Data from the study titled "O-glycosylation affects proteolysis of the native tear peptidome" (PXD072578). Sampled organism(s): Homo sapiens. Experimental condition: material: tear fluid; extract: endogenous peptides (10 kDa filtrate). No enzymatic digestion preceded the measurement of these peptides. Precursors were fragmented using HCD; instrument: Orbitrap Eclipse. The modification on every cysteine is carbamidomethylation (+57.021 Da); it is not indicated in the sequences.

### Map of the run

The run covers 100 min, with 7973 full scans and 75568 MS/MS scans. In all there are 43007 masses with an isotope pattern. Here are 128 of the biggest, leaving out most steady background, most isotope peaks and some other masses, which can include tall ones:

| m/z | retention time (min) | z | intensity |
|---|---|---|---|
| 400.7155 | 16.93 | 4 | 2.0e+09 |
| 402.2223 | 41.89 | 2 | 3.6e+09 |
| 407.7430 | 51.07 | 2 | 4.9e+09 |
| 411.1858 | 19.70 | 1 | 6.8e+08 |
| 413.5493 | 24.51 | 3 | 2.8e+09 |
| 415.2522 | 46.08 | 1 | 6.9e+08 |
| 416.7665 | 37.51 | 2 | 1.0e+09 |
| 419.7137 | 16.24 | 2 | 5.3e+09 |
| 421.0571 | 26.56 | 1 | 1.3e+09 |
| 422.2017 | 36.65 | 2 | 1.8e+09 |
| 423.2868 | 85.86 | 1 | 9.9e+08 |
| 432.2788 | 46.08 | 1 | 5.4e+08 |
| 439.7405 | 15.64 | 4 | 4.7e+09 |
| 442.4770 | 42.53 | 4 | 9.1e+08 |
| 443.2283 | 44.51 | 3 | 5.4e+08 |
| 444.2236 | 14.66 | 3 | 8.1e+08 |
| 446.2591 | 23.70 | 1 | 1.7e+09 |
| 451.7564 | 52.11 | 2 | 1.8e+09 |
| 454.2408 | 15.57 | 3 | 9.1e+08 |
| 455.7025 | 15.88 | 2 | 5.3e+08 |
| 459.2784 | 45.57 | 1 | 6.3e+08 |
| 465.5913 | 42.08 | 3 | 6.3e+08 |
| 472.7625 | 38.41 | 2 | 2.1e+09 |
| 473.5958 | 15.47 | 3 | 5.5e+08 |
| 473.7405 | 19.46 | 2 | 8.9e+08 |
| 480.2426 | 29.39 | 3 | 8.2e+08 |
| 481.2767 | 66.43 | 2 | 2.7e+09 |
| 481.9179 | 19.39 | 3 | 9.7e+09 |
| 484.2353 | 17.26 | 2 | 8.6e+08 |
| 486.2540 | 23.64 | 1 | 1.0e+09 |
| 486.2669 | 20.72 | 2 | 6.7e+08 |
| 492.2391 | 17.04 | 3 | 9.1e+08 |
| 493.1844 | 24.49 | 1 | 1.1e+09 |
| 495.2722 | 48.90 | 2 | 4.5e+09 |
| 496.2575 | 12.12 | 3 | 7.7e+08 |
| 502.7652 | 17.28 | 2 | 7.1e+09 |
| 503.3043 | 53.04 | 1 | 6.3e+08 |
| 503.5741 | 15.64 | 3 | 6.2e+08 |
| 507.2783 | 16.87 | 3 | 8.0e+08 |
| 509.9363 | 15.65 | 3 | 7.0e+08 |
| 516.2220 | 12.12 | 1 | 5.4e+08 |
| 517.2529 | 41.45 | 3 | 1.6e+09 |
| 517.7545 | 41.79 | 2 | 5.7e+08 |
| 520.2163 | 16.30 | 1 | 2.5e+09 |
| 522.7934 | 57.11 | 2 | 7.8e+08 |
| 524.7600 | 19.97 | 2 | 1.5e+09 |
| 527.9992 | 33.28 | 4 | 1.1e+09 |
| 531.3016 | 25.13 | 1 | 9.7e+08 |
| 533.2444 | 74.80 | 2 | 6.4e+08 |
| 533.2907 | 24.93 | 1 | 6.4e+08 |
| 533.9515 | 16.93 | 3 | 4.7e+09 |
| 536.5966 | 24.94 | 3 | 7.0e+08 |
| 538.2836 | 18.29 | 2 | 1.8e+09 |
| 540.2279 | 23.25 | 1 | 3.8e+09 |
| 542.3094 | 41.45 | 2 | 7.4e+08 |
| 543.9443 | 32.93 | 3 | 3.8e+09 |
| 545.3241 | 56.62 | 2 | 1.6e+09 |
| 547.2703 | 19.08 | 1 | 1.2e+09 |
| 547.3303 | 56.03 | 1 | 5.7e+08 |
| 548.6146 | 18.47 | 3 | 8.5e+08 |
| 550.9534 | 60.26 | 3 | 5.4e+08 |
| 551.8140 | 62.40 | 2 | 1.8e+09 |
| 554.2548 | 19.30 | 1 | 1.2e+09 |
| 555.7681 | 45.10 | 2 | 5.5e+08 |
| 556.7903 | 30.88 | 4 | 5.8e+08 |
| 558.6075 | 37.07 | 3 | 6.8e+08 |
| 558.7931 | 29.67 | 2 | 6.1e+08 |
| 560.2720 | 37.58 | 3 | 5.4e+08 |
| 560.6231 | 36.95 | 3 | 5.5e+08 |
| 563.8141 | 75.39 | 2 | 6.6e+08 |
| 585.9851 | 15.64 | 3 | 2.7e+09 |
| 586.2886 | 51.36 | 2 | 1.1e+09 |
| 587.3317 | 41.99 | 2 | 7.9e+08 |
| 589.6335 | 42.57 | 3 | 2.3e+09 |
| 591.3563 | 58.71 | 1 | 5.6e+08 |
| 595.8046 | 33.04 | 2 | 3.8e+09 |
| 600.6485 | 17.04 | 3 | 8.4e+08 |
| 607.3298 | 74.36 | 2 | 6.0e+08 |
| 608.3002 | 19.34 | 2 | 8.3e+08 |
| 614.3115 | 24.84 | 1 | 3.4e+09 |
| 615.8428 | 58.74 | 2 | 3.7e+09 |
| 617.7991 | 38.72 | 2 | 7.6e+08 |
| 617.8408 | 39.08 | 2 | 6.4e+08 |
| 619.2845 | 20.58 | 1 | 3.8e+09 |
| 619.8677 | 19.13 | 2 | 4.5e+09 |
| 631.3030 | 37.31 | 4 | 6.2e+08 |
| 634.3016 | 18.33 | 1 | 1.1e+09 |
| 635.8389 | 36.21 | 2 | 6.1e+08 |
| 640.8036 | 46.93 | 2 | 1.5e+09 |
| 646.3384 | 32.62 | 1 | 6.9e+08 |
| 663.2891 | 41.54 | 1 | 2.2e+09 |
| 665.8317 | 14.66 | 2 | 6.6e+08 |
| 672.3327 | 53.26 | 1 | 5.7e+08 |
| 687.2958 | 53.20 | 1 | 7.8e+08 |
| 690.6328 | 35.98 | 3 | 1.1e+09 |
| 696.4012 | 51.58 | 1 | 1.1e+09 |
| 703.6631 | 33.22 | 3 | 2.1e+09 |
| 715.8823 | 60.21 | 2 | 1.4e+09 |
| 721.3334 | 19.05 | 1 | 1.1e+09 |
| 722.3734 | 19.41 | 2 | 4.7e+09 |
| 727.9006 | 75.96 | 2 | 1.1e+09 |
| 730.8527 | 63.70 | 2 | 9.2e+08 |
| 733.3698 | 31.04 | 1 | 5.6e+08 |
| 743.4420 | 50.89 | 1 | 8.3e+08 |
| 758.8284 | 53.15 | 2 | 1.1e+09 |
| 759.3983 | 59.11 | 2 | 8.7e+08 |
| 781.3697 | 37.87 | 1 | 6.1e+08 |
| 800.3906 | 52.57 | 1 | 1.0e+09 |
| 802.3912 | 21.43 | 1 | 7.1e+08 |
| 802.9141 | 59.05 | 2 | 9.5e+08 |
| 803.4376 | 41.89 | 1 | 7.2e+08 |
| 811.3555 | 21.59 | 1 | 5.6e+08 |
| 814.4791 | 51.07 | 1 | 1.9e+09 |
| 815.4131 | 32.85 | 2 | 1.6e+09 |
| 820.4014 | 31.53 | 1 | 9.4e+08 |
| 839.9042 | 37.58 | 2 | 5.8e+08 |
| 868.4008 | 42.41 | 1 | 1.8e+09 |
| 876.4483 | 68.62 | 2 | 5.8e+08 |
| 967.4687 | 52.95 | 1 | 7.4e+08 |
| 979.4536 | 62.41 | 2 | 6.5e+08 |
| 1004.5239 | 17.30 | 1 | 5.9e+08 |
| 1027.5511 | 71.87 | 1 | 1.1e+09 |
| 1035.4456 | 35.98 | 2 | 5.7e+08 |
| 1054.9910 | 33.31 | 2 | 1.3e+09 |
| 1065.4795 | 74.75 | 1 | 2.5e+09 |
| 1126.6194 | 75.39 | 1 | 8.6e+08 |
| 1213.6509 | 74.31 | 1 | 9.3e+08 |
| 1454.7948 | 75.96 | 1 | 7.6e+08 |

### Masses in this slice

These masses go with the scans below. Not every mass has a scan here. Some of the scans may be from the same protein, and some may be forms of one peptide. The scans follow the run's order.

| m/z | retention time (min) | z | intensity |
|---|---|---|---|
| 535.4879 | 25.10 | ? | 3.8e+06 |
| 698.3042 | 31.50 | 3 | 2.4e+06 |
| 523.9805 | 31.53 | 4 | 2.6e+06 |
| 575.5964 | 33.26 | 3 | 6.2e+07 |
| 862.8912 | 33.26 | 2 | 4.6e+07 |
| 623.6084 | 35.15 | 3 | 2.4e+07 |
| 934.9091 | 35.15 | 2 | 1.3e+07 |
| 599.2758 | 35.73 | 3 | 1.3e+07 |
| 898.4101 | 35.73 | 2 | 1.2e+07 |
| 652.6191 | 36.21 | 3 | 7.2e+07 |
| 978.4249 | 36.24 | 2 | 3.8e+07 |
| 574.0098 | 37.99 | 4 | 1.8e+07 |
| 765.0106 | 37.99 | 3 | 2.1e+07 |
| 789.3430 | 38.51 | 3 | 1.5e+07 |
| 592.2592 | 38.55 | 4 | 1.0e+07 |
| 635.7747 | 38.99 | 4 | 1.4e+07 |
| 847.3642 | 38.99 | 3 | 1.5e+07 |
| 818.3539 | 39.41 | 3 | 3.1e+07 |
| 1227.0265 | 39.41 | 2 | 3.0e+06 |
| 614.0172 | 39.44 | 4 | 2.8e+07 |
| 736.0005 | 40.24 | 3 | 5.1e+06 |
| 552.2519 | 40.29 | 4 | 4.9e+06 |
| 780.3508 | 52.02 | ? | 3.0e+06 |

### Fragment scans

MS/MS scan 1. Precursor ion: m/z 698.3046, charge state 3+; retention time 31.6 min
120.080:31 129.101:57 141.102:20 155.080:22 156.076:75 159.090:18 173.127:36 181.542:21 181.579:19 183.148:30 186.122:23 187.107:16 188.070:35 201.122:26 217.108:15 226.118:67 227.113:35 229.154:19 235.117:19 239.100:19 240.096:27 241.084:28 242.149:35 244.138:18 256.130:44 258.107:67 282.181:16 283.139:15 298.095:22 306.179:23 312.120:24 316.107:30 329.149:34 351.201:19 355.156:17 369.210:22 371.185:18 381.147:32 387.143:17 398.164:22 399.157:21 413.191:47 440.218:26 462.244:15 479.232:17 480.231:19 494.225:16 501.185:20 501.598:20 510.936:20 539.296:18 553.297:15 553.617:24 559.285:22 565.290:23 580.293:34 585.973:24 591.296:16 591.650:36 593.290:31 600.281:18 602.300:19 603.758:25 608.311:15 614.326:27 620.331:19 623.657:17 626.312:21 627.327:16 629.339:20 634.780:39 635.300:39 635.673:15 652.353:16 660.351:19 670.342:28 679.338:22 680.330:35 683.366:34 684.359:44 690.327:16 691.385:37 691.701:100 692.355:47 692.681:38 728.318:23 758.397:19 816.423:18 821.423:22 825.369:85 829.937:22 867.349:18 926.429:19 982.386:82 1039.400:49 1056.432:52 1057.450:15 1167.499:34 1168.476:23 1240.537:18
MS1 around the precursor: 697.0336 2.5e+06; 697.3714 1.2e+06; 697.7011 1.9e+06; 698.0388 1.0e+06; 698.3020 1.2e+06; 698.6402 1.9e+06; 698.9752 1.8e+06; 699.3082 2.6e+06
Top candidate: SRYWCNDGKTPGAVNACH (confidence 99%)
Source protein: Lysozyme C (LYZ, P61626)
Peak assignments: [(156.076, "y1"), (159.090, "imm(W)"), (226.118, "PGA internal"), (227.113, "b2-NH3"), (244.138, "b2"), (256.130, "TPG internal"), (298.095, "y2-H2O"), (316.107, "y2"), (387.143, "y3"), (413.191, "y8^2"), (501.185, "y4"), (565.290, "a4"), (593.290, "b4"), (634.780, "b10^2"), (728.318, "y7"), (825.369, "y8"), (867.349, "b6"), (926.429, "y9"), (982.386, "b7"), (1039.400, "b8"), (1167.499, "b9")]

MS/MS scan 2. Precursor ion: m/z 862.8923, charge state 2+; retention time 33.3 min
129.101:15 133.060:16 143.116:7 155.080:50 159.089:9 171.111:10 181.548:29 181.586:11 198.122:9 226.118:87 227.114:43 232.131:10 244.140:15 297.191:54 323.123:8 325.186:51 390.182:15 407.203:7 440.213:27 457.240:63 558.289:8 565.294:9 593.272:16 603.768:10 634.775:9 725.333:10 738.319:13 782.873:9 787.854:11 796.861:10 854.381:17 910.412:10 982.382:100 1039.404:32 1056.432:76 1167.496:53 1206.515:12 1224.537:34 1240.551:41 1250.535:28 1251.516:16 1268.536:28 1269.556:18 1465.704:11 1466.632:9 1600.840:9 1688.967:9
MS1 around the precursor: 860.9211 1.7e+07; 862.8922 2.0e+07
Compared with scan 1, the neutral mass is about 368.12 Da lighter. Shared peaks include that scan's b2, b7, b8, b9 and b10^2. Shifted by that mass: that scan's y4 to 133.060 (y1 here), y8 to 457.240 (y5 here).
Top candidate: SRYWCNDGKTPGAVN (confidence 99%)
Source protein: Lysozyme C (LYZ, P61626)
Peak assignments: [(133.060, "y1"), (143.116, "AV-CO internal"), (155.080, "PG internal"), (159.089, "imm(W)"), (171.111, "AV internal"), (226.118, "PGA internal"), (227.114, "b2-NH3"), (232.131, "y2"), (244.140, "b2"), (325.186, "PGAV internal"), (390.182, "b3-NH3"), (407.203, "b3"), (440.213, "y5-NH3"), (457.240, "y5"), (558.289, "y6"), (634.775, "b10^2"), (738.319, "b13-H2O^2"), (787.854, "b14-H2O^2"), (796.861, "b14^2"), (854.381, "precursor-NH3^2"), (982.382, "b7"), (1039.404, "b8"), (1167.496, "b9"), (1240.551, "a10"), (1250.535, "b10-H2O"), (1251.516, "b10-NH3"), (1268.536, "b10")]

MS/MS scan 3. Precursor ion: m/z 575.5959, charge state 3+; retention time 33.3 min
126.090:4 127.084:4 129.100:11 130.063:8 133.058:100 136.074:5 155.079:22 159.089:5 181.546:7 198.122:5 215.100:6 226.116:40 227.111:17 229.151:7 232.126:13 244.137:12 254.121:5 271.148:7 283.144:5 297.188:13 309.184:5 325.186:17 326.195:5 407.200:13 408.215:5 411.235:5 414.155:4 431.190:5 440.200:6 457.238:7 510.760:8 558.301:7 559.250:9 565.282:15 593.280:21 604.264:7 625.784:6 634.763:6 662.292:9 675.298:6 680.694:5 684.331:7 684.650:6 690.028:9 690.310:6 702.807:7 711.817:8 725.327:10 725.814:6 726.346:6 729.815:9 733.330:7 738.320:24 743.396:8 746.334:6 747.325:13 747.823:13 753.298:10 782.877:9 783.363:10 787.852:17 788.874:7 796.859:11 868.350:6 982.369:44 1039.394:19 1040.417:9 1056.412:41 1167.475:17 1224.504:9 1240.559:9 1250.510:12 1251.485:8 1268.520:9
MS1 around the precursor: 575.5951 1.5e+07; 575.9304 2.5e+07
Same neutral mass as scan 2, at another charge and at about the same time. Shared peaks include that scan's b8, b9, b10, b10^2, b14^2, y1, y2 and y5.
Top candidate: SRYWCNDGKTPGAVN (confidence 99%)
Source protein: Lysozyme C (LYZ, P61626)
Peak assignments: [(127.084, "PG-CO internal"), (133.058, "y1"), (136.074, "imm(Y)"), (155.079, "PG internal"), (159.089, "imm(W)"), (215.100, "y2-NH3"), (226.116, "PGA internal"), (227.111, "b2-NH3"), (232.126, "y2"), (244.137, "b2"), (325.186, "PGAV internal"), (407.200, "b3"), (457.238, "y5"), (565.282, "a4"), (593.280, "b4"), (634.763, "b10^2"), (702.807, "b12-H2O^2"), (711.817, "b12^2"), (738.320, "b13-H2O^2"), (743.396, "y8"), (747.325, "b13^2"), (747.823, "b13^2 M+1"), (753.298, "b5"), (787.852, "b14-H2O^2"), (796.859, "b14^2"), (982.369, "b7"), (1039.394, "b8"), (1167.475, "b9"), (1250.510, "b10-H2O"), (1251.485, "b10-NH3"), (1268.520, "b10")]

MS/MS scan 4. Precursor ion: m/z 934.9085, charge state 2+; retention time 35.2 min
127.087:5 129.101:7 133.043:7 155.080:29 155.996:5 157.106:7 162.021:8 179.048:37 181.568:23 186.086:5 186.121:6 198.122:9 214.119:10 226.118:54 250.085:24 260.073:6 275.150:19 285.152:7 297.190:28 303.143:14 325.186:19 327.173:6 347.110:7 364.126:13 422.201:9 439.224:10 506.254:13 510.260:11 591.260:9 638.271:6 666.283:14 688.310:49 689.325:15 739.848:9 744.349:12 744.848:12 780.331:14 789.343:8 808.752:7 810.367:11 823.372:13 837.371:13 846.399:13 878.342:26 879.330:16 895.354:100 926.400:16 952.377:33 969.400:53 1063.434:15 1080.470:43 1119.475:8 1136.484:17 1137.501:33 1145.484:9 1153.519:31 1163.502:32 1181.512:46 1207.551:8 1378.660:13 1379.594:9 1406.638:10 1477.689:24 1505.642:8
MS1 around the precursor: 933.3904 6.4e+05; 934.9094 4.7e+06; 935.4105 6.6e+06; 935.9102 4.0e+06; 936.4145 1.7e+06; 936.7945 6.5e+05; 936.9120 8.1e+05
Top candidate: RYWCNDGKTPGAVNAC (confidence 99%)
Source protein: Lysozyme C (LYZ, P61626)
Peak assignments: [(127.087, "PG-CO internal"), (133.043, "imm(C(cam))"), (155.080, "PG internal"), (179.048, "y1"), (186.086, "NA internal"), (214.119, "VN internal"), (226.118, "PGA internal"), (250.085, "y2"), (303.143, "b2-NH3"), (325.186, "PGAV internal"), (364.126, "y3"), (506.254, "b3"), (591.260, "y6"), (666.283, "b4"), (688.310, "y7"), (744.349, "b13-H2O^2"), (744.848, "b13-NH3^2"), (780.331, "b5"), (789.343, "y8"), (810.367, "b14^2"), (837.371, "b15-NH3^2"), (878.342, "b6-NH3"), (895.354, "b6"), (926.400, "precursor-NH3^2"), (952.377, "b7"), (1063.434, "b8-NH3"), (1080.470, "b8"), (1153.519, "a9"), (1163.502, "b9-H2O"), (1181.512, "b9"), (1406.638, "b12")]

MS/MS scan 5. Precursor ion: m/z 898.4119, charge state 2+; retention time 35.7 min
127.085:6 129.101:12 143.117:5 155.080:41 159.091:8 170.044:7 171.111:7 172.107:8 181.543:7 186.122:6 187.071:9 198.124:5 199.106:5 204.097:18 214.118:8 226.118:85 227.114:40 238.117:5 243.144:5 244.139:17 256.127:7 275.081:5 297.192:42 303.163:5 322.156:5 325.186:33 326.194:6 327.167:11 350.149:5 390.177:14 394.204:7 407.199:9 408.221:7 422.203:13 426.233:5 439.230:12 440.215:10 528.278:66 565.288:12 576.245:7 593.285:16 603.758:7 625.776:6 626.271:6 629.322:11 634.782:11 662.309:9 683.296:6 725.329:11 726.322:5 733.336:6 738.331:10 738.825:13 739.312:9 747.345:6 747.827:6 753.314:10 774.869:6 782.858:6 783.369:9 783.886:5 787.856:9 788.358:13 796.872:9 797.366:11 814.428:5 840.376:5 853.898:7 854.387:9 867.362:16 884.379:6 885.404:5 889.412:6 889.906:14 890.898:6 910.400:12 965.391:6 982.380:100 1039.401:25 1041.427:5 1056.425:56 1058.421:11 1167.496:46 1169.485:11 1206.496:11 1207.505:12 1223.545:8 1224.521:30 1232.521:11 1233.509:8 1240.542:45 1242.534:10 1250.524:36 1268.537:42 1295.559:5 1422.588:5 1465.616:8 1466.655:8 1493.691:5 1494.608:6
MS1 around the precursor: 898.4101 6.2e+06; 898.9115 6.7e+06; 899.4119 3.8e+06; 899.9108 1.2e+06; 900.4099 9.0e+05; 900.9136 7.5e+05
Relative to scan 2, this peptide measures about 71.04 Da heavier. The peaks in common include scan 2's b2, b3, b7, b8, b9, b10, b10^2 and b14^2. Shifted by that mass: scan 2's y1 to 204.097 (y2 here), y2 to 303.163 (y3 here), y5 to 528.278 (y6 here), y6 to 629.322 (y7 here).
Top candidate: SRYWCNDGKTPGAVNA (confidence 99%)
Source protein: Lysozyme C (LYZ, P61626)
Peak assignments: [(127.085, "PG-CO internal"), (143.117, "AV-CO internal"), (155.080, "PG internal"), (159.091, "imm(W)"), (171.111, "AV internal"), (186.122, "GK internal"), (187.071, "y2-NH3"), (199.106, "TP internal"), (204.097, "y2"), (214.118, "VN internal"), (226.118, "PGA internal"), (227.114, "b2-NH3"), (238.117, "TPG-H2O internal"), (244.139, "b2"), (256.127, "TPG internal"), (275.081, "CN internal"), (303.163, "y3"), (322.156, "YW-CO internal"), (325.186, "PGAV internal"), (327.167, "TPGA internal"), (350.149, "YW internal"), (390.177, "b3-NH3"), (407.199, "b3"), (439.230, "PGAVN internal"), (528.278, "y6"), (565.288, "a4"), (576.245, "b4-NH3"), (593.285, "b4"), (625.776, "b10-H2O^2"), (626.271, "b10-NH3^2"), (629.322, "y7"), (634.782, "b10^2"), (683.296, "b11^2"), (738.331, "b13-H2O^2"), (738.825, "b13-NH3^2"), (747.345, "b13^2"), (753.314, "b5"), (787.856, "b14-H2O^2"), (788.358, "b14-NH3^2"), (796.872, "b14^2"), (814.428, "y9"), (853.898, "b15^2"), (867.362, "b6"), (889.412, "precursor-H2O^2"), (889.906, "precursor-NH3^2"), (982.380, "b7"), (1039.401, "b8"), (1167.496, "b9"), (1240.542, "a10"), (1250.524, "b10-H2O"), (1268.537, "b10")]

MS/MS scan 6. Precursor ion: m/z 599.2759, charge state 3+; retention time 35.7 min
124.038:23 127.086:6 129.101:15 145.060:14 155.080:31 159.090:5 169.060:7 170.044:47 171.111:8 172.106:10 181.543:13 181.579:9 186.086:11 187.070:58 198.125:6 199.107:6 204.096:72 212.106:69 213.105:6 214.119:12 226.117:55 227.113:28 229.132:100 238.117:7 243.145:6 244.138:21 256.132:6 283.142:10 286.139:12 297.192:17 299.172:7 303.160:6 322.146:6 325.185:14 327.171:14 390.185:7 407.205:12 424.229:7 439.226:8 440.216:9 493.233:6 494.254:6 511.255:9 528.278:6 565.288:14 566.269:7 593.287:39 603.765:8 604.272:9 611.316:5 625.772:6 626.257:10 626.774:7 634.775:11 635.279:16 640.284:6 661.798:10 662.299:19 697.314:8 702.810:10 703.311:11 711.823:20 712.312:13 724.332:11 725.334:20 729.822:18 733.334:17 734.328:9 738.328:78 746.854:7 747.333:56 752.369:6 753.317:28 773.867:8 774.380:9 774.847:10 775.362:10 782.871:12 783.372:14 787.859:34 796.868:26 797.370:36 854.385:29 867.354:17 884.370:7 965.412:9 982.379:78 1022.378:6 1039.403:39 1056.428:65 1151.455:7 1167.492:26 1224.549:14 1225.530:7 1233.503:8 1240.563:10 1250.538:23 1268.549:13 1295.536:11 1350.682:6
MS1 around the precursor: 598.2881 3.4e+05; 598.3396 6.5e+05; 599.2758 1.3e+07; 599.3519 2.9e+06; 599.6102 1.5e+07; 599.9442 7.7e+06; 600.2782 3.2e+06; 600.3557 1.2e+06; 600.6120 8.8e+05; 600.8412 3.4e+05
The same neutral mass as scan 5, in a different charge state and at about the same time. The peaks in common include that scan's b8, b9, b10, b10^2, b13^2, b14^2, y2 and y6.
Top candidate: SRYWCNDGKTPGAVNA (confidence 99%)
Source protein: Lysozyme C (LYZ, P61626)
Peak assignments: [(127.086, "PG-CO internal"), (155.080, "PG internal"), (159.090, "imm(W)"), (171.111, "AV internal"), (186.086, "y2-H2O"), (187.070, "y2-NH3"), (199.107, "TP internal"), (204.096, "y2"), (214.119, "VN internal"), (226.117, "PGA internal"), (227.113, "b2-NH3"), (244.138, "b2"), (286.139, "y3-NH3"), (325.185, "PGAV internal"), (390.185, "b3-NH3"), (407.205, "b3"), (511.255, "y6-NH3"), (528.278, "y6"), (565.288, "a4"), (593.287, "b4"), (611.316, "y7-H2O"), (625.772, "b10-H2O^2"), (626.257, "b10-NH3^2"), (634.775, "b10^2"), (635.279, "b10^2 M+1"), (702.810, "b12-H2O^2"), (703.311, "b12-NH3^2"), (711.823, "b12^2"), (738.328, "b13-H2O^2"), (747.333, "b13^2"), (753.317, "b5"), (787.859, "b14-H2O^2"), (796.868, "b14^2"), (797.370, "b14^2 M+1"), (867.354, "b6"), (982.379, "b7"), (1022.378, "b8-NH3"), (1039.403, "b8"), (1167.492, "b9"), (1250.538, "b10-H2O"), (1268.549, "b10")]

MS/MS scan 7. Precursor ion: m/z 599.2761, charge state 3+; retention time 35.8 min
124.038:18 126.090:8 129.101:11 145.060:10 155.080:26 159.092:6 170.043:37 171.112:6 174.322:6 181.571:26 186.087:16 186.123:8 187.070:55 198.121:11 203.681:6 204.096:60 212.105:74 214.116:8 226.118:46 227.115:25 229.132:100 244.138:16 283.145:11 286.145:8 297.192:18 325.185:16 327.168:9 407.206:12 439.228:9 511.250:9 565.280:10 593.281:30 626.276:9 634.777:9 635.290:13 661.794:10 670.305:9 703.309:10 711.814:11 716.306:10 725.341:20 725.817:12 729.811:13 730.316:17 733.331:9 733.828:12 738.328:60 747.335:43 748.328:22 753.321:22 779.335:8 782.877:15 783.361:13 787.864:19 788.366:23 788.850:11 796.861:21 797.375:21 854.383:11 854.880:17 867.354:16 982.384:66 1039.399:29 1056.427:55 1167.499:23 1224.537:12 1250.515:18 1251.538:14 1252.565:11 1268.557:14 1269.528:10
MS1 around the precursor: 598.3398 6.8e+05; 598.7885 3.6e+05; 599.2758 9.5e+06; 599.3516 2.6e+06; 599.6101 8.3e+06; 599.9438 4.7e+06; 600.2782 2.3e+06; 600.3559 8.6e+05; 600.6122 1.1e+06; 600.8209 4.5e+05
Same precursor as scan 6 and at about the same time. Recurring here: scan 6's b8, b9, b10, b10^2, b12^2, b13^2, b14^2 and y2.
Top candidate: SRYWCNDGKTPGAVNA (confidence 99%)
Source protein: Lysozyme C (LYZ, P61626)
Peak assignments: [(155.080, "PG internal"), (159.092, "imm(W)"), (171.112, "AV internal"), (186.087, "y2-H2O"), (186.123, "GK internal"), (187.070, "y2-NH3"), (204.096, "y2"), (226.118, "PGA internal"), (227.115, "b2-NH3"), (244.138, "b2"), (286.145, "y3-NH3"), (325.185, "PGAV internal"), (327.168, "TPGA internal"), (407.206, "b3"), (439.228, "PGAVN internal"), (511.250, "y6-NH3"), (593.281, "b4"), (626.276, "b10-NH3^2"), (634.777, "b10^2"), (703.309, "b12-NH3^2"), (711.814, "b12^2"), (738.328, "b13-H2O^2"), (747.335, "b13^2"), (753.321, "b5"), (787.864, "b14-H2O^2"), (788.366, "b14-NH3^2"), (796.861, "b14^2"), (854.880, "y15^2"), (867.354, "b6"), (982.384, "b7"), (1039.399, "b8"), (1167.499, "b9"), (1250.515, "b10-H2O"), (1251.538, "b10-NH3"), (1268.557, "b10")]

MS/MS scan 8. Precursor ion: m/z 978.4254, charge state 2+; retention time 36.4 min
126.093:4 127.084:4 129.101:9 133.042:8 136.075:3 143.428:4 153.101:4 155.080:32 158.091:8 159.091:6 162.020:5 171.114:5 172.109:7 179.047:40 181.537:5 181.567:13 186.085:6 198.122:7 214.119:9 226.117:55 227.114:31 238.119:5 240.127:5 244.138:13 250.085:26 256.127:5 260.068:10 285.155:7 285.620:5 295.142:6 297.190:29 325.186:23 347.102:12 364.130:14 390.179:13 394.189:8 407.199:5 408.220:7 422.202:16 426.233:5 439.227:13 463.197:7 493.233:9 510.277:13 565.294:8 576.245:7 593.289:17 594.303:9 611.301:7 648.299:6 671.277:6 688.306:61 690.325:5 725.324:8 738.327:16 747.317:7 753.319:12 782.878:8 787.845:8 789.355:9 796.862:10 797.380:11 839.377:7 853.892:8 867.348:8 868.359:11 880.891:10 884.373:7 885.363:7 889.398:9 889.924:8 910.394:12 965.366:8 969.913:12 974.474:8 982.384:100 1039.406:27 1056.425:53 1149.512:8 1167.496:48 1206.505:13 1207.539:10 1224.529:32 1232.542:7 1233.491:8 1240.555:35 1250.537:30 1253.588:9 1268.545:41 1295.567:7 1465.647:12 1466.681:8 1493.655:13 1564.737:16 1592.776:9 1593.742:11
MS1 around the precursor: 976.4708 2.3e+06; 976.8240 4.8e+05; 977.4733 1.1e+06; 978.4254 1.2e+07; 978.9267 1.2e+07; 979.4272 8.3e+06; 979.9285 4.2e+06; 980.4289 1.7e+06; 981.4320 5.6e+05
Relative to scan 4, the neutral mass is about 87.03 Da heavier. The peaks in common include that scan's y1, y2, y3, y7 and y8. Shifted by that mass: that scan's b3 to 593.289 (b4 here), b4 to 753.319 (b5 here), b5 to 867.348 (b6 here), b6 to 982.384 (b7 here), b7 to 1039.406 (b8 here).
Top candidate: SRYWCNDGKTPGAVNAC (confidence 99%)
Source protein: Lysozyme C (LYZ, P61626)
Peak assignments: [(133.042, "imm(C(cam))"), (136.075, "imm(Y)"), (155.080, "PG internal"), (158.091, "NA-CO internal"), (159.091, "imm(W)"), (171.114, "AV internal"), (179.047, "y1"), (186.085, "NA internal"), (214.119, "VN internal"), (226.117, "PGA internal"), (227.114, "b2-NH3"), (238.119, "TPG-H2O internal"), (244.138, "b2"), (250.085, "y2"), (256.127, "TPG internal"), (285.155, "AVN internal"), (325.186, "PGAV internal"), (347.102, "y3-NH3"), (364.130, "y3"), (390.179, "b3-NH3"), (407.199, "b3"), (439.227, "PGAVN internal"), (463.197, "y4"), (576.245, "b4-NH3"), (593.289, "b4"), (671.277, "y7-NH3"), (688.306, "y7"), (738.327, "b13-H2O^2"), (753.319, "b5"), (789.355, "y8"), (796.862, "b14^2"), (853.892, "b15^2"), (867.348, "b6"), (880.891, "b16-NH3^2"), (889.398, "b16^2"), (965.366, "b7-NH3"), (969.913, "precursor-NH3^2"), (974.474, "y10"), (982.384, "b7"), (1039.406, "b8"), (1149.512, "b9-H2O"), (1167.496, "b9"), (1240.555, "a10"), (1250.537, "b10-H2O"), (1268.545, "b10"), (1493.655, "b13")]

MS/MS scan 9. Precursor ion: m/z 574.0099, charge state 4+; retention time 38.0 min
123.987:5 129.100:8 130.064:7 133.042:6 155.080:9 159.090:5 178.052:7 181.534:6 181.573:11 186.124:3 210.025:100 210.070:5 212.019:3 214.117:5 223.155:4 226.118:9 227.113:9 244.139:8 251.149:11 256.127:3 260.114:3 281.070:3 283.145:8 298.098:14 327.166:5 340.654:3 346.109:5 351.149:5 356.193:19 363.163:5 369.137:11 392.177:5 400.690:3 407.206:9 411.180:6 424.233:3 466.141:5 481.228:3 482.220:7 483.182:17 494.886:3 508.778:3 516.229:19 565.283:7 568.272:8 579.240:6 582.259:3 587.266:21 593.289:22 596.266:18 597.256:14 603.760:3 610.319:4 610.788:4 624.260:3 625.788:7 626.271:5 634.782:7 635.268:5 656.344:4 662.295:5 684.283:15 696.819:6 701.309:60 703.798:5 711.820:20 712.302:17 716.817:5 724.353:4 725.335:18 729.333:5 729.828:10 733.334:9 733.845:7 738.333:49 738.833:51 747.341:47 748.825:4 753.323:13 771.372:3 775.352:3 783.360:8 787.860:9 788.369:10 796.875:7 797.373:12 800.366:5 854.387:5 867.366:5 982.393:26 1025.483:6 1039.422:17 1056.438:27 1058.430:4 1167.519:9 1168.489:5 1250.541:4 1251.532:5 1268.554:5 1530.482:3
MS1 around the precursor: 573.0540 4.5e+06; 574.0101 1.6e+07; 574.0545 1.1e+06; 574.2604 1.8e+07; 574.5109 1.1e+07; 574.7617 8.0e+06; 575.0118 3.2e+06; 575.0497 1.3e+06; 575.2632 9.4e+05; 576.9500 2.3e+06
Against scan 1, the neutral mass is about 200.12 Da heavier. Shared peaks include scan 1's b2, b4, b6, b7, b8, b9 and b10^2. Moved by the same mass: that scan's y1 to 356.193 (y3 here), y2 to 516.229 (y4 here), y3 to 587.266 (y5 here), y4 to 701.309 (y6 here), y8 to 1025.483 (y10 here).
Top candidate: SRYWCNDGKTPGAVNACHLS (confidence 99%)
Source protein: Lysozyme C (LYZ, P61626)
Peak assignments: [(133.042, "imm(C(cam))"), (159.090, "imm(W)"), (186.124, "GK internal"), (227.113, "b2-NH3"), (244.139, "b2"), (298.098, "CH internal"), (356.193, "y3"), (369.137, "ACH internal"), (392.177, "y7-NH3^2"), (400.690, "y7^2"), (407.206, "b3"), (482.220, "ACHL internal"), (483.182, "b7-NH3^2"), (516.229, "y4"), (587.266, "y5"), (593.289, "b4"), (625.788, "b10-H2O^2"), (626.271, "b10-NH3^2"), (634.782, "b10^2"), (656.344, "y13^2"), (684.283, "y6-NH3"), (701.309, "y6"), (711.820, "b12^2"), (738.333, "b13-H2O^2"), (738.833, "b13-NH3^2"), (747.341, "b13^2"), (753.323, "b5"), (783.360, "y7-NH3"), (787.860, "b14-H2O^2"), (788.369, "b14-NH3^2"), (796.875, "b14^2"), (797.373, "b14^2 M+1"), (800.366, "y7"), (854.387, "y8-NH3"), (867.366, "b6"), (982.393, "b7"), (1025.483, "y10"), (1039.422, "b8"), (1167.519, "b9"), (1250.541, "b10-H2O"), (1251.532, "b10-NH3"), (1268.554, "b10")]

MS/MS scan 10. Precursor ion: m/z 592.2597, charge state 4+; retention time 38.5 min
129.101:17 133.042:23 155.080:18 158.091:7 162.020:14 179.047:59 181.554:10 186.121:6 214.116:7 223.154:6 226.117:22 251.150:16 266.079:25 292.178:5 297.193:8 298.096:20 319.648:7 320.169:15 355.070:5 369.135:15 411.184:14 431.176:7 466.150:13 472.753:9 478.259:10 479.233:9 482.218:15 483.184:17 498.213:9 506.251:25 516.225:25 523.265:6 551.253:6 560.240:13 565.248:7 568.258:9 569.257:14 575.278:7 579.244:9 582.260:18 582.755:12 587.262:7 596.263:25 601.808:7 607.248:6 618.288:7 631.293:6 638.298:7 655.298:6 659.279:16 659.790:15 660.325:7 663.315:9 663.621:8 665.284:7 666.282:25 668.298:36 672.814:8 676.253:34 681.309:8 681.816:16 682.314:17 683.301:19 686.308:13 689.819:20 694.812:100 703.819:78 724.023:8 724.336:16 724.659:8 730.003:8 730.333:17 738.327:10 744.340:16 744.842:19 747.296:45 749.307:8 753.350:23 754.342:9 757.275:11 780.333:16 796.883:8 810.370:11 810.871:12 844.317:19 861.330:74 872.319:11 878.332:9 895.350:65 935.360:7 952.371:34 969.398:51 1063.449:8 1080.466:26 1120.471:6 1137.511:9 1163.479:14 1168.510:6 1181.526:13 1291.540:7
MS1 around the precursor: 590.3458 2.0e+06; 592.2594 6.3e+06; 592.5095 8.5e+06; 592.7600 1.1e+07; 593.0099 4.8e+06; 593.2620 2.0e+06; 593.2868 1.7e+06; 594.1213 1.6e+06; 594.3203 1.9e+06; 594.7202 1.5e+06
Against scan 4, this peptide measures about 497.21 Da heavier. Shared peaks include that scan's b4, b5, b6, b7, b8, b9, b14^2 and y1. Moved by the same mass: that scan's y2 to 747.296 (y6 here), y3 to 861.330 (y7 here).
Top candidate: RYWCNDGKTPGAVNACHLSC (confidence 99%)
Source protein: Lysozyme C (LYZ, P61626)
Peak assignments: [(133.042, "imm(C(cam))"), (155.080, "PG internal"), (179.047, "y1"), (186.121, "GK internal"), (223.154, "HL-CO internal"), (226.117, "PGA internal"), (251.150, "HL internal"), (266.079, "y2"), (292.178, "a2"), (298.096, "CH internal"), (320.169, "b2"), (369.135, "ACH internal"), (431.176, "y7^2"), (478.259, "a3"), (482.218, "ACHL internal"), (498.213, "y4-H2O"), (506.251, "b3"), (516.225, "y4"), (582.260, "b9-H2O^2"), (582.755, "b9-NH3^2"), (659.790, "b11-NH3^2"), (666.282, "b4"), (668.298, "b11^2"), (676.253, "y5"), (694.812, "b12-H2O^2"), (703.819, "b12^2"), (730.003, "b19^3"), (730.333, "b19^3 M+1"), (744.340, "b13-H2O^2"), (744.842, "b13-NH3^2"), (747.296, "y6"), (753.350, "b13^2"), (780.333, "b5"), (810.370, "b14^2"), (810.871, "b14^2 M+1"), (844.317, "y7-NH3"), (861.330, "y7"), (878.332, "b6-NH3"), (895.350, "b6"), (935.360, "b7-NH3"), (952.371, "b7"), (1063.449, "b8-NH3"), (1080.466, "b8"), (1181.526, "b9")]

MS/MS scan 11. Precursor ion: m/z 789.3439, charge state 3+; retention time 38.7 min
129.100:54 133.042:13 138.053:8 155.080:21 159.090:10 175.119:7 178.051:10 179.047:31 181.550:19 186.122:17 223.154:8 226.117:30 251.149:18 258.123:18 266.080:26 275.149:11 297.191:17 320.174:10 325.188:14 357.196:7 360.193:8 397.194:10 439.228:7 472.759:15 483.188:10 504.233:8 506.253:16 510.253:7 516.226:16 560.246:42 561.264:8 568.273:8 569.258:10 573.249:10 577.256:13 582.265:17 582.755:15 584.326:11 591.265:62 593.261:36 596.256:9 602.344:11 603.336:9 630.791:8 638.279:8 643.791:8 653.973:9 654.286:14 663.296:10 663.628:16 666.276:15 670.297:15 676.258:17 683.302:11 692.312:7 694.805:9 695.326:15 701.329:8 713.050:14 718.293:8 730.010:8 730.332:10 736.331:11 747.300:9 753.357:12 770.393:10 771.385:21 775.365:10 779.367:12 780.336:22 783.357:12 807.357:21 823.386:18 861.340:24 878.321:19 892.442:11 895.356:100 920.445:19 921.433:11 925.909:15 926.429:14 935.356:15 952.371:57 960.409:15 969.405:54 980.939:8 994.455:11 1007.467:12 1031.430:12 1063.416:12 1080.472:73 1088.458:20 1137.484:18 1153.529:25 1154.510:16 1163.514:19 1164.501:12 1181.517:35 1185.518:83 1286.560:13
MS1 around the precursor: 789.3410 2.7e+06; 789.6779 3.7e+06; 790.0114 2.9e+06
Same neutral mass as scan 10, at another charge and at about the same time. The peaks in common include that scan's b9, b13^2, y1, y2, y4, y5, y6 and y7.
Top candidate: RYWCNDGKTPGAVNACHLSC (confidence 99%)
Source protein: Lysozyme C (LYZ, P61626)
Peak assignments: [(133.042, "imm(C(cam))"), (159.090, "imm(W)"), (179.047, "y1"), (223.154, "HL-CO internal"), (226.117, "PGA internal"), (251.149, "HL internal"), (266.080, "y2"), (320.174, "b2"), (325.188, "PGAV internal"), (439.228, "PGAVN internal"), (506.253, "b3"), (516.226, "y4"), (582.265, "b9-H2O^2"), (582.755, "b9-NH3^2"), (591.265, "b9^2"), (593.261, "y11^2"), (630.791, "b10-H2O^2"), (643.791, "y12^2"), (666.276, "b4"), (676.258, "y5"), (694.805, "b12-H2O^2"), (736.331, "y14^2"), (747.300, "y6"), (753.357, "b13^2"), (780.336, "b5"), (783.357, "precursor-H2O^3"), (861.340, "y7"), (878.321, "b6-NH3"), (895.356, "b6"), (925.909, "b16^2"), (935.356, "b7-NH3"), (952.371, "b7"), (960.409, "y8"), (994.455, "b17^2"), (1031.430, "y9"), (1080.472, "b8"), (1088.458, "y10"), (1153.529, "a9"), (1163.514, "b9-H2O"), (1164.501, "b9-NH3"), (1181.517, "b9"), (1185.518, "y11"), (1286.560, "y12")]

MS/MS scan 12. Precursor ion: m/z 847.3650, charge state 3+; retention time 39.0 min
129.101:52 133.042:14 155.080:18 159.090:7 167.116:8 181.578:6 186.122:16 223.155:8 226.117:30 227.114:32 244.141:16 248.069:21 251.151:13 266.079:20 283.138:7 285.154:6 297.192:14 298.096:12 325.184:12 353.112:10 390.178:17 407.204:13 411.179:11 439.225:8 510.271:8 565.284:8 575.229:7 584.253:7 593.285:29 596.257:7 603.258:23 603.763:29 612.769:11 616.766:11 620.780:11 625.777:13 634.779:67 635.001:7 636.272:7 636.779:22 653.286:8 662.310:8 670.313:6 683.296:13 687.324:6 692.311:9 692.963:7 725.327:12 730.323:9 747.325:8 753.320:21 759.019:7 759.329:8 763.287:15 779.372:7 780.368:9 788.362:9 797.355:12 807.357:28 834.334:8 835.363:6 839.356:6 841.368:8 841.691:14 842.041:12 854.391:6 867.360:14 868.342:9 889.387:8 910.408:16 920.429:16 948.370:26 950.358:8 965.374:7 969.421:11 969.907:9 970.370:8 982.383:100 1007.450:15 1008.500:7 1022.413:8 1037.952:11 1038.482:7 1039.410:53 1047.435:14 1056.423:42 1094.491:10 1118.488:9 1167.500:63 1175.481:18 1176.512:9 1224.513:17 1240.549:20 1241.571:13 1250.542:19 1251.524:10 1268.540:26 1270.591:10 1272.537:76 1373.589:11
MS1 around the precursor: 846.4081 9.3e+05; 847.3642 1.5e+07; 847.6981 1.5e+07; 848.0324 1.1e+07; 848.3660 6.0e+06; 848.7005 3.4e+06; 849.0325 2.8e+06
Relative to scan 9, this peptide measures about 247.06 Da heavier. Recurring here: scan 9's b5, b6, b7, b8, b9, b10, b10^2 and b13^2. Moved by the same mass: that scan's y3 to 603.258 (y5 here), y4 to 763.287 (y6 here), y5 to 834.334 (y7 here), y6 to 948.370 (y8 here), y7 to 1047.435 (y9 here).
Top candidate: SRYWCNDGKTPGAVNACHLSCS (confidence 99%)
Source protein: Lysozyme C (LYZ, P61626)
Peak assignments: [(133.042, "imm(C(cam))"), (155.080, "PG internal"), (159.090, "imm(W)"), (186.122, "GK internal"), (223.155, "HL-CO internal"), (226.117, "PGA internal"), (227.114, "b2-NH3"), (244.141, "b2"), (248.069, "y2-H2O"), (251.151, "HL internal"), (266.079, "y2"), (285.154, "AVN internal"), (298.096, "CH internal"), (325.184, "PGAV internal"), (353.112, "y3"), (390.178, "b3-NH3"), (407.204, "b3"), (411.179, "CHL internal"), (584.253, "b9^2"), (593.285, "b4"), (603.258, "y5"), (625.777, "b10-H2O^2"), (634.779, "b10^2"), (636.779, "y12^2"), (683.296, "b11^2"), (747.325, "b13^2"), (753.320, "b5"), (763.287, "y6"), (788.362, "b14-NH3^2"), (834.334, "y7"), (841.368, "precursor-H2O^3"), (841.691, "precursor-NH3^3"), (867.360, "b6"), (948.370, "y8"), (965.374, "b7-NH3"), (969.421, "b17^2"), (982.383, "b7"), (1037.952, "b18^2"), (1039.410, "b8"), (1047.435, "y9"), (1094.491, "b19^2"), (1118.488, "y10"), (1167.500, "b9"), (1175.481, "y11"), (1240.549, "a10"), (1250.542, "b10-H2O"), (1251.524, "b10-NH3"), (1268.540, "b10"), (1272.537, "y12"), (1373.589, "y13")]

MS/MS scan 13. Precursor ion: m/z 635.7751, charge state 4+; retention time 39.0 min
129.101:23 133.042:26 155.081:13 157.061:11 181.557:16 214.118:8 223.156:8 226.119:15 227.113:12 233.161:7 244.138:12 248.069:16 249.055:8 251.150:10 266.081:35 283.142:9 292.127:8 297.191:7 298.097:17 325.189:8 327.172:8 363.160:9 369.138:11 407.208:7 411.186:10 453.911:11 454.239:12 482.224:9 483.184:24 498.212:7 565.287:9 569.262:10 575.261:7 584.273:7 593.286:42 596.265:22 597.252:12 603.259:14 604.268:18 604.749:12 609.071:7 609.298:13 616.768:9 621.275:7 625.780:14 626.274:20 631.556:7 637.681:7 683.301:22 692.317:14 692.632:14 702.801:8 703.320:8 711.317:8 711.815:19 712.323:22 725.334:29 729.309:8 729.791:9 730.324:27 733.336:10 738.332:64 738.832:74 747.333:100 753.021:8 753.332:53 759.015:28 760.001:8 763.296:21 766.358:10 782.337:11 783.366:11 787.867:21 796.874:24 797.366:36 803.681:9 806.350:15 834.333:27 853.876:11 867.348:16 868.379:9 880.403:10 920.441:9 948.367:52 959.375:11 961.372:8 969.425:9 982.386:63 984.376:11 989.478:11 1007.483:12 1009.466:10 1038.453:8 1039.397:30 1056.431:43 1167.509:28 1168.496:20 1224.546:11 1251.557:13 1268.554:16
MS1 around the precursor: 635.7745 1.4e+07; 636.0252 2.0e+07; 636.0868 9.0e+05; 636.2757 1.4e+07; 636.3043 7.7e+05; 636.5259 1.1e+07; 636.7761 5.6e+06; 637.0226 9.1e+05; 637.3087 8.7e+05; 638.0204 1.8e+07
The same neutral mass as scan 12, in a different charge state and at about the same time. The peaks in common include scan 12's b11^2, b13^2, b17^2, y2, y5, y6, y7 and y8.
Top candidate: SRYWCNDGKTPGAVNACHLSCS (confidence 99%)
Source protein: Lysozyme C (LYZ, P61626)
Peak assignments: [(133.042, "imm(C(cam))"), (155.081, "PG internal"), (214.118, "VN internal"), (223.156, "HL-CO internal"), (226.119, "PGA internal"), (227.113, "b2-NH3"), (244.138, "b2"), (248.069, "y2-H2O"), (251.150, "HL internal"), (266.081, "y2"), (298.097, "CH internal"), (325.189, "PGAV internal"), (369.138, "ACH internal"), (407.208, "b3"), (483.184, "b7-NH3^2"), (498.212, "CHLS internal"), (565.287, "a4"), (575.261, "b4-H2O"), (593.286, "b4"), (603.259, "y5"), (625.780, "b10-H2O^2"), (626.274, "b10-NH3^2"), (683.301, "b11^2"), (692.317, "b18^3"), (702.801, "b12-H2O^2"), (711.815, "b12^2"), (712.323, "b12^2 M+1"), (738.332, "b13-H2O^2"), (738.832, "b13-NH3^2"), (747.333, "b13^2"), (759.015, "b20^3"), (763.296, "y6"), (787.867, "b14-H2O^2"), (796.874, "b14^2"), (834.333, "y7"), (853.876, "b15^2"), (867.348, "b6"), (880.403, "b16-H2O^2"), (948.367, "y8"), (969.425, "b17^2"), (982.386, "b7"), (1039.397, "b8"), (1167.509, "b9"), (1268.554, "b10")]

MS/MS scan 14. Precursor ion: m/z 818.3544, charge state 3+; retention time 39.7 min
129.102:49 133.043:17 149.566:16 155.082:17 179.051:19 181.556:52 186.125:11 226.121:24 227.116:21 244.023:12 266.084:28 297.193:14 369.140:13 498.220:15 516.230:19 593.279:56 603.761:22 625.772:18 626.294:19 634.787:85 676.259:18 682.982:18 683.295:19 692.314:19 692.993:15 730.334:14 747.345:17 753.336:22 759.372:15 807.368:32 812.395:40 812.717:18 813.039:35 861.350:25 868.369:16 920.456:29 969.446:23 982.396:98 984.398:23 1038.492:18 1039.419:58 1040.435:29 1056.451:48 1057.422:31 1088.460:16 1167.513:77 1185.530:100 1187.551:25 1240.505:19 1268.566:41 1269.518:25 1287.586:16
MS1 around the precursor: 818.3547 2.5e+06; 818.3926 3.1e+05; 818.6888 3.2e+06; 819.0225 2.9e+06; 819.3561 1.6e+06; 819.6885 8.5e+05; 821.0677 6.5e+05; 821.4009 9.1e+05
Against scan 13, this peptide measures about 87.03 Da lighter. Shared peaks include that scan's b7, b8, b9, b10, b13^2 and b17^2. Moved by the same mass: scan 13's y2 to 179.051 (y1 here), y5 to 516.230 (y4 here), y6 to 676.259 (y5 here), y8 to 861.350 (y7 here).
Top candidate: SRYWCNDGKTPGAVNACHLSC (confidence 99%)
Source protein: Lysozyme C (LYZ, P61626)
Peak assignments: [(133.043, "imm(C(cam))"), (155.082, "PG internal"), (179.051, "y1"), (186.125, "GK internal"), (226.121, "PGA internal"), (227.116, "b2-NH3"), (266.084, "y2"), (369.140, "ACH internal"), (498.220, "y4-H2O"), (516.230, "y4"), (625.772, "b10-H2O^2"), (634.787, "b10^2"), (676.259, "y5"), (747.345, "b13^2"), (861.350, "y7"), (969.446, "b17^2"), (982.396, "b7"), (1039.419, "b8"), (1167.513, "b9"), (1185.530, "y11"), (1268.566, "b10")]

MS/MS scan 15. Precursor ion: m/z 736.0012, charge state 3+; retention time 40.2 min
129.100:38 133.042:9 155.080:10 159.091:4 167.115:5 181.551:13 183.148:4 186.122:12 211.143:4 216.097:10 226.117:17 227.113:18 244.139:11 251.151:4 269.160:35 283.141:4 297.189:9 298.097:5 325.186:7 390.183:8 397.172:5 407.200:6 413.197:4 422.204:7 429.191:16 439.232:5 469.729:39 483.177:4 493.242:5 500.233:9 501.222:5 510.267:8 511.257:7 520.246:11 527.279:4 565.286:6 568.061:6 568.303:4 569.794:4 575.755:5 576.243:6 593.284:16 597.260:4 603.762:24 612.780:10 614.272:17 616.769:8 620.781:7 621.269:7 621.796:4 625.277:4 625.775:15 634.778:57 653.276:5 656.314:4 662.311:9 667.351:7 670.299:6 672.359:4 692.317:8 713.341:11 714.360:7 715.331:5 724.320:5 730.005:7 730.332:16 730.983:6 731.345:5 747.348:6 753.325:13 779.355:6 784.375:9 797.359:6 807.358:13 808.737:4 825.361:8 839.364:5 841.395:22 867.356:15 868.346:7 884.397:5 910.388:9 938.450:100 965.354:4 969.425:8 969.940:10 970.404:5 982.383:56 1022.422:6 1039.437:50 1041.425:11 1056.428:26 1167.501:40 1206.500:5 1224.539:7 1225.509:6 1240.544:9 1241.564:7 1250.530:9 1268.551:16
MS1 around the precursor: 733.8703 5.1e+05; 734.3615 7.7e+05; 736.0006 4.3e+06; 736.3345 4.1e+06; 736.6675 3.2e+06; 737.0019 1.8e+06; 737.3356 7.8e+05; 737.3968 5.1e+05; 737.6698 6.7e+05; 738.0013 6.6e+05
Relative to scan 9, this peptide measures about 87.03 Da lighter. Shared peaks include scan 9's b3, b4, b5, b6, b7, b9, b10 and b10^2. Moved by the same mass: scan 9's y3 to 269.160 (y2 here), y4 to 429.191 (y3 here), y5 to 500.233 (y4 here), y6 to 614.272 (y5 here), y7 to 713.341 (y6 here).
Top candidate: SRYWCNDGKTPGAVNACHL (confidence 99%)
Source protein: Lysozyme C (LYZ, P61626)
Peak assignments: [(133.042, "imm(C(cam))"), (155.080, "PG internal"), (159.091, "imm(W)"), (186.122, "GK internal"), (226.117, "PGA internal"), (227.113, "b2-NH3"), (244.139, "b2"), (251.151, "y2-H2O"), (269.160, "y2"), (298.097, "CH internal"), (325.186, "PGAV internal"), (390.183, "b3-NH3"), (407.200, "b3"), (429.191, "y3"), (439.232, "PGAVN internal"), (469.729, "y9^2"), (483.177, "b7-NH3^2"), (500.233, "y4"), (510.267, "PGAVNA internal"), (511.257, "y10-H2O^2"), (520.246, "y10^2"), (565.286, "a4"), (593.284, "b4"), (614.272, "y5"), (625.775, "b10-H2O^2"), (634.778, "b10^2"), (713.341, "y6"), (730.005, "precursor-H2O^3"), (730.332, "precursor-NH3^3"), (753.325, "b5"), (784.375, "y7"), (807.358, "y15^2"), (839.364, "a6"), (841.395, "y8"), (867.356, "b6"), (938.450, "y9"), (965.354, "b7-NH3"), (969.425, "b17^2"), (982.383, "b7"), (1167.501, "b9"), (1240.544, "a10"), (1250.530, "b10-H2O"), (1268.551, "b10")]

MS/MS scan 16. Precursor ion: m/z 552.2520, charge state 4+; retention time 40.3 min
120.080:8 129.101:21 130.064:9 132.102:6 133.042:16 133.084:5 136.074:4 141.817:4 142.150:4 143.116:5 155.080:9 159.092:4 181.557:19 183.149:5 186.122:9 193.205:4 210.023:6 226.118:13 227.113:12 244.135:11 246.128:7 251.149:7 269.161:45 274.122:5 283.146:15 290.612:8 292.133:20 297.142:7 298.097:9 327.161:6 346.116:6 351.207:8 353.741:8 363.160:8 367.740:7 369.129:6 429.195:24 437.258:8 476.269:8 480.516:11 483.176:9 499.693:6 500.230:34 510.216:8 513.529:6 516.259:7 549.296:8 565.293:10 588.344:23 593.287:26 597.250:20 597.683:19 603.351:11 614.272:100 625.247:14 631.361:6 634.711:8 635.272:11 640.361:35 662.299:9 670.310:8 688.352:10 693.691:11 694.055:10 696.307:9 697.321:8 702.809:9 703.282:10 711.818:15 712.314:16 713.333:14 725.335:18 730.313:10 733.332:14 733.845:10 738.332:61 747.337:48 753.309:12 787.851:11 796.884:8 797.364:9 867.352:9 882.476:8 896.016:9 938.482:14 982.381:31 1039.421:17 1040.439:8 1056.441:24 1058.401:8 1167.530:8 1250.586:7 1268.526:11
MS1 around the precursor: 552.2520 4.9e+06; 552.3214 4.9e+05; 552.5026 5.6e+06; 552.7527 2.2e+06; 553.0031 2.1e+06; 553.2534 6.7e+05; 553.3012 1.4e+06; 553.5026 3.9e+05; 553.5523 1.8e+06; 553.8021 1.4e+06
Same neutral mass as scan 15, at another charge and at about the same time. Shared peaks include scan 15's b6, b7, b10, y2, y3, y4, y5 and y6.
Top candidate: SRYWCNDGKTPGAVNACHL (confidence 99%)
Source protein: Lysozyme C (LYZ, P61626)
Peak assignments: [(132.102, "y1"), (133.042, "imm(C(cam))"), (136.074, "imm(Y)"), (155.080, "PG internal"), (159.092, "imm(W)"), (186.122, "GK internal"), (226.118, "PGA internal"), (227.113, "b2-NH3"), (251.149, "y2-H2O"), (269.161, "y2"), (297.142, "b4^2"), (298.097, "CH internal"), (346.116, "NAC internal"), (429.195, "y3"), (483.176, "b7-NH3^2"), (500.230, "y4"), (593.287, "b4"), (597.250, "y5-NH3"), (614.272, "y5"), (696.307, "y6-NH3"), (702.809, "b12-H2O^2"), (711.818, "b12^2"), (712.314, "b12^2 M+1"), (713.333, "y6"), (738.332, "b13-H2O^2"), (747.337, "b13^2"), (753.309, "b5"), (787.851, "b14-H2O^2"), (867.352, "b6"), (982.381, "b7"), (1039.421, "b8"), (1268.526, "b10")]

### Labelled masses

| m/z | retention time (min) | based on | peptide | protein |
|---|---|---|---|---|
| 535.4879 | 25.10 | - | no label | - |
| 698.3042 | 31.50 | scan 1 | SRYWCNDGKTPGAVNACH | LYZ |
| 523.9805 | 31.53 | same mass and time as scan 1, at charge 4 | SRYWCNDGKTPGAVNACH | LYZ |
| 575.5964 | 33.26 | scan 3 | SRYWCNDGKTPGAVN | LYZ |
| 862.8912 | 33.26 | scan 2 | SRYWCNDGKTPGAVN | LYZ |
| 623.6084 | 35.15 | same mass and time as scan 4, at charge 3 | RYWCNDGKTPGAVNAC | LYZ |
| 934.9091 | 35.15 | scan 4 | RYWCNDGKTPGAVNAC | LYZ |
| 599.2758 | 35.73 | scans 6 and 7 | SRYWCNDGKTPGAVNA | LYZ |
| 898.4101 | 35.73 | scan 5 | SRYWCNDGKTPGAVNA | LYZ |
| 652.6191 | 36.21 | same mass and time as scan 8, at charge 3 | SRYWCNDGKTPGAVNAC | LYZ |
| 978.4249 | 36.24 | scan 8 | SRYWCNDGKTPGAVNAC | LYZ |
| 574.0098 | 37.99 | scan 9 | SRYWCNDGKTPGAVNACHLS | LYZ |
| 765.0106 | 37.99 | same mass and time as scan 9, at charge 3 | SRYWCNDGKTPGAVNACHLS | LYZ |
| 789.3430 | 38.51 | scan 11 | RYWCNDGKTPGAVNACHLSC | LYZ |
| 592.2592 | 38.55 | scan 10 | RYWCNDGKTPGAVNACHLSC | LYZ |
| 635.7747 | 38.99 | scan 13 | SRYWCNDGKTPGAVNACHLSCS | LYZ |
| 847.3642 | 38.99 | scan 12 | SRYWCNDGKTPGAVNACHLSCS | LYZ |
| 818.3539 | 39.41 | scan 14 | SRYWCNDGKTPGAVNACHLSC | LYZ |
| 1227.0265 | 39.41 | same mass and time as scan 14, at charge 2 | SRYWCNDGKTPGAVNACHLSC | LYZ |
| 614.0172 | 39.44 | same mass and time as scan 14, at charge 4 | SRYWCNDGKTPGAVNACHLSC | LYZ |
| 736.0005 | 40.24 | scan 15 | SRYWCNDGKTPGAVNACHL | LYZ |
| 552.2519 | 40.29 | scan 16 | SRYWCNDGKTPGAVNACHL | LYZ |
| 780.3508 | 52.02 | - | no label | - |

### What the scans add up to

- Scans 1, 2, 3, 4, 5, 6, 7, 8, 9, 10, 11, 12, 13, 14, 15 and 16: 10 peptides of Lysozyme C (LYZ, P61626). These scans cover residues 79-100 of its 148 residues.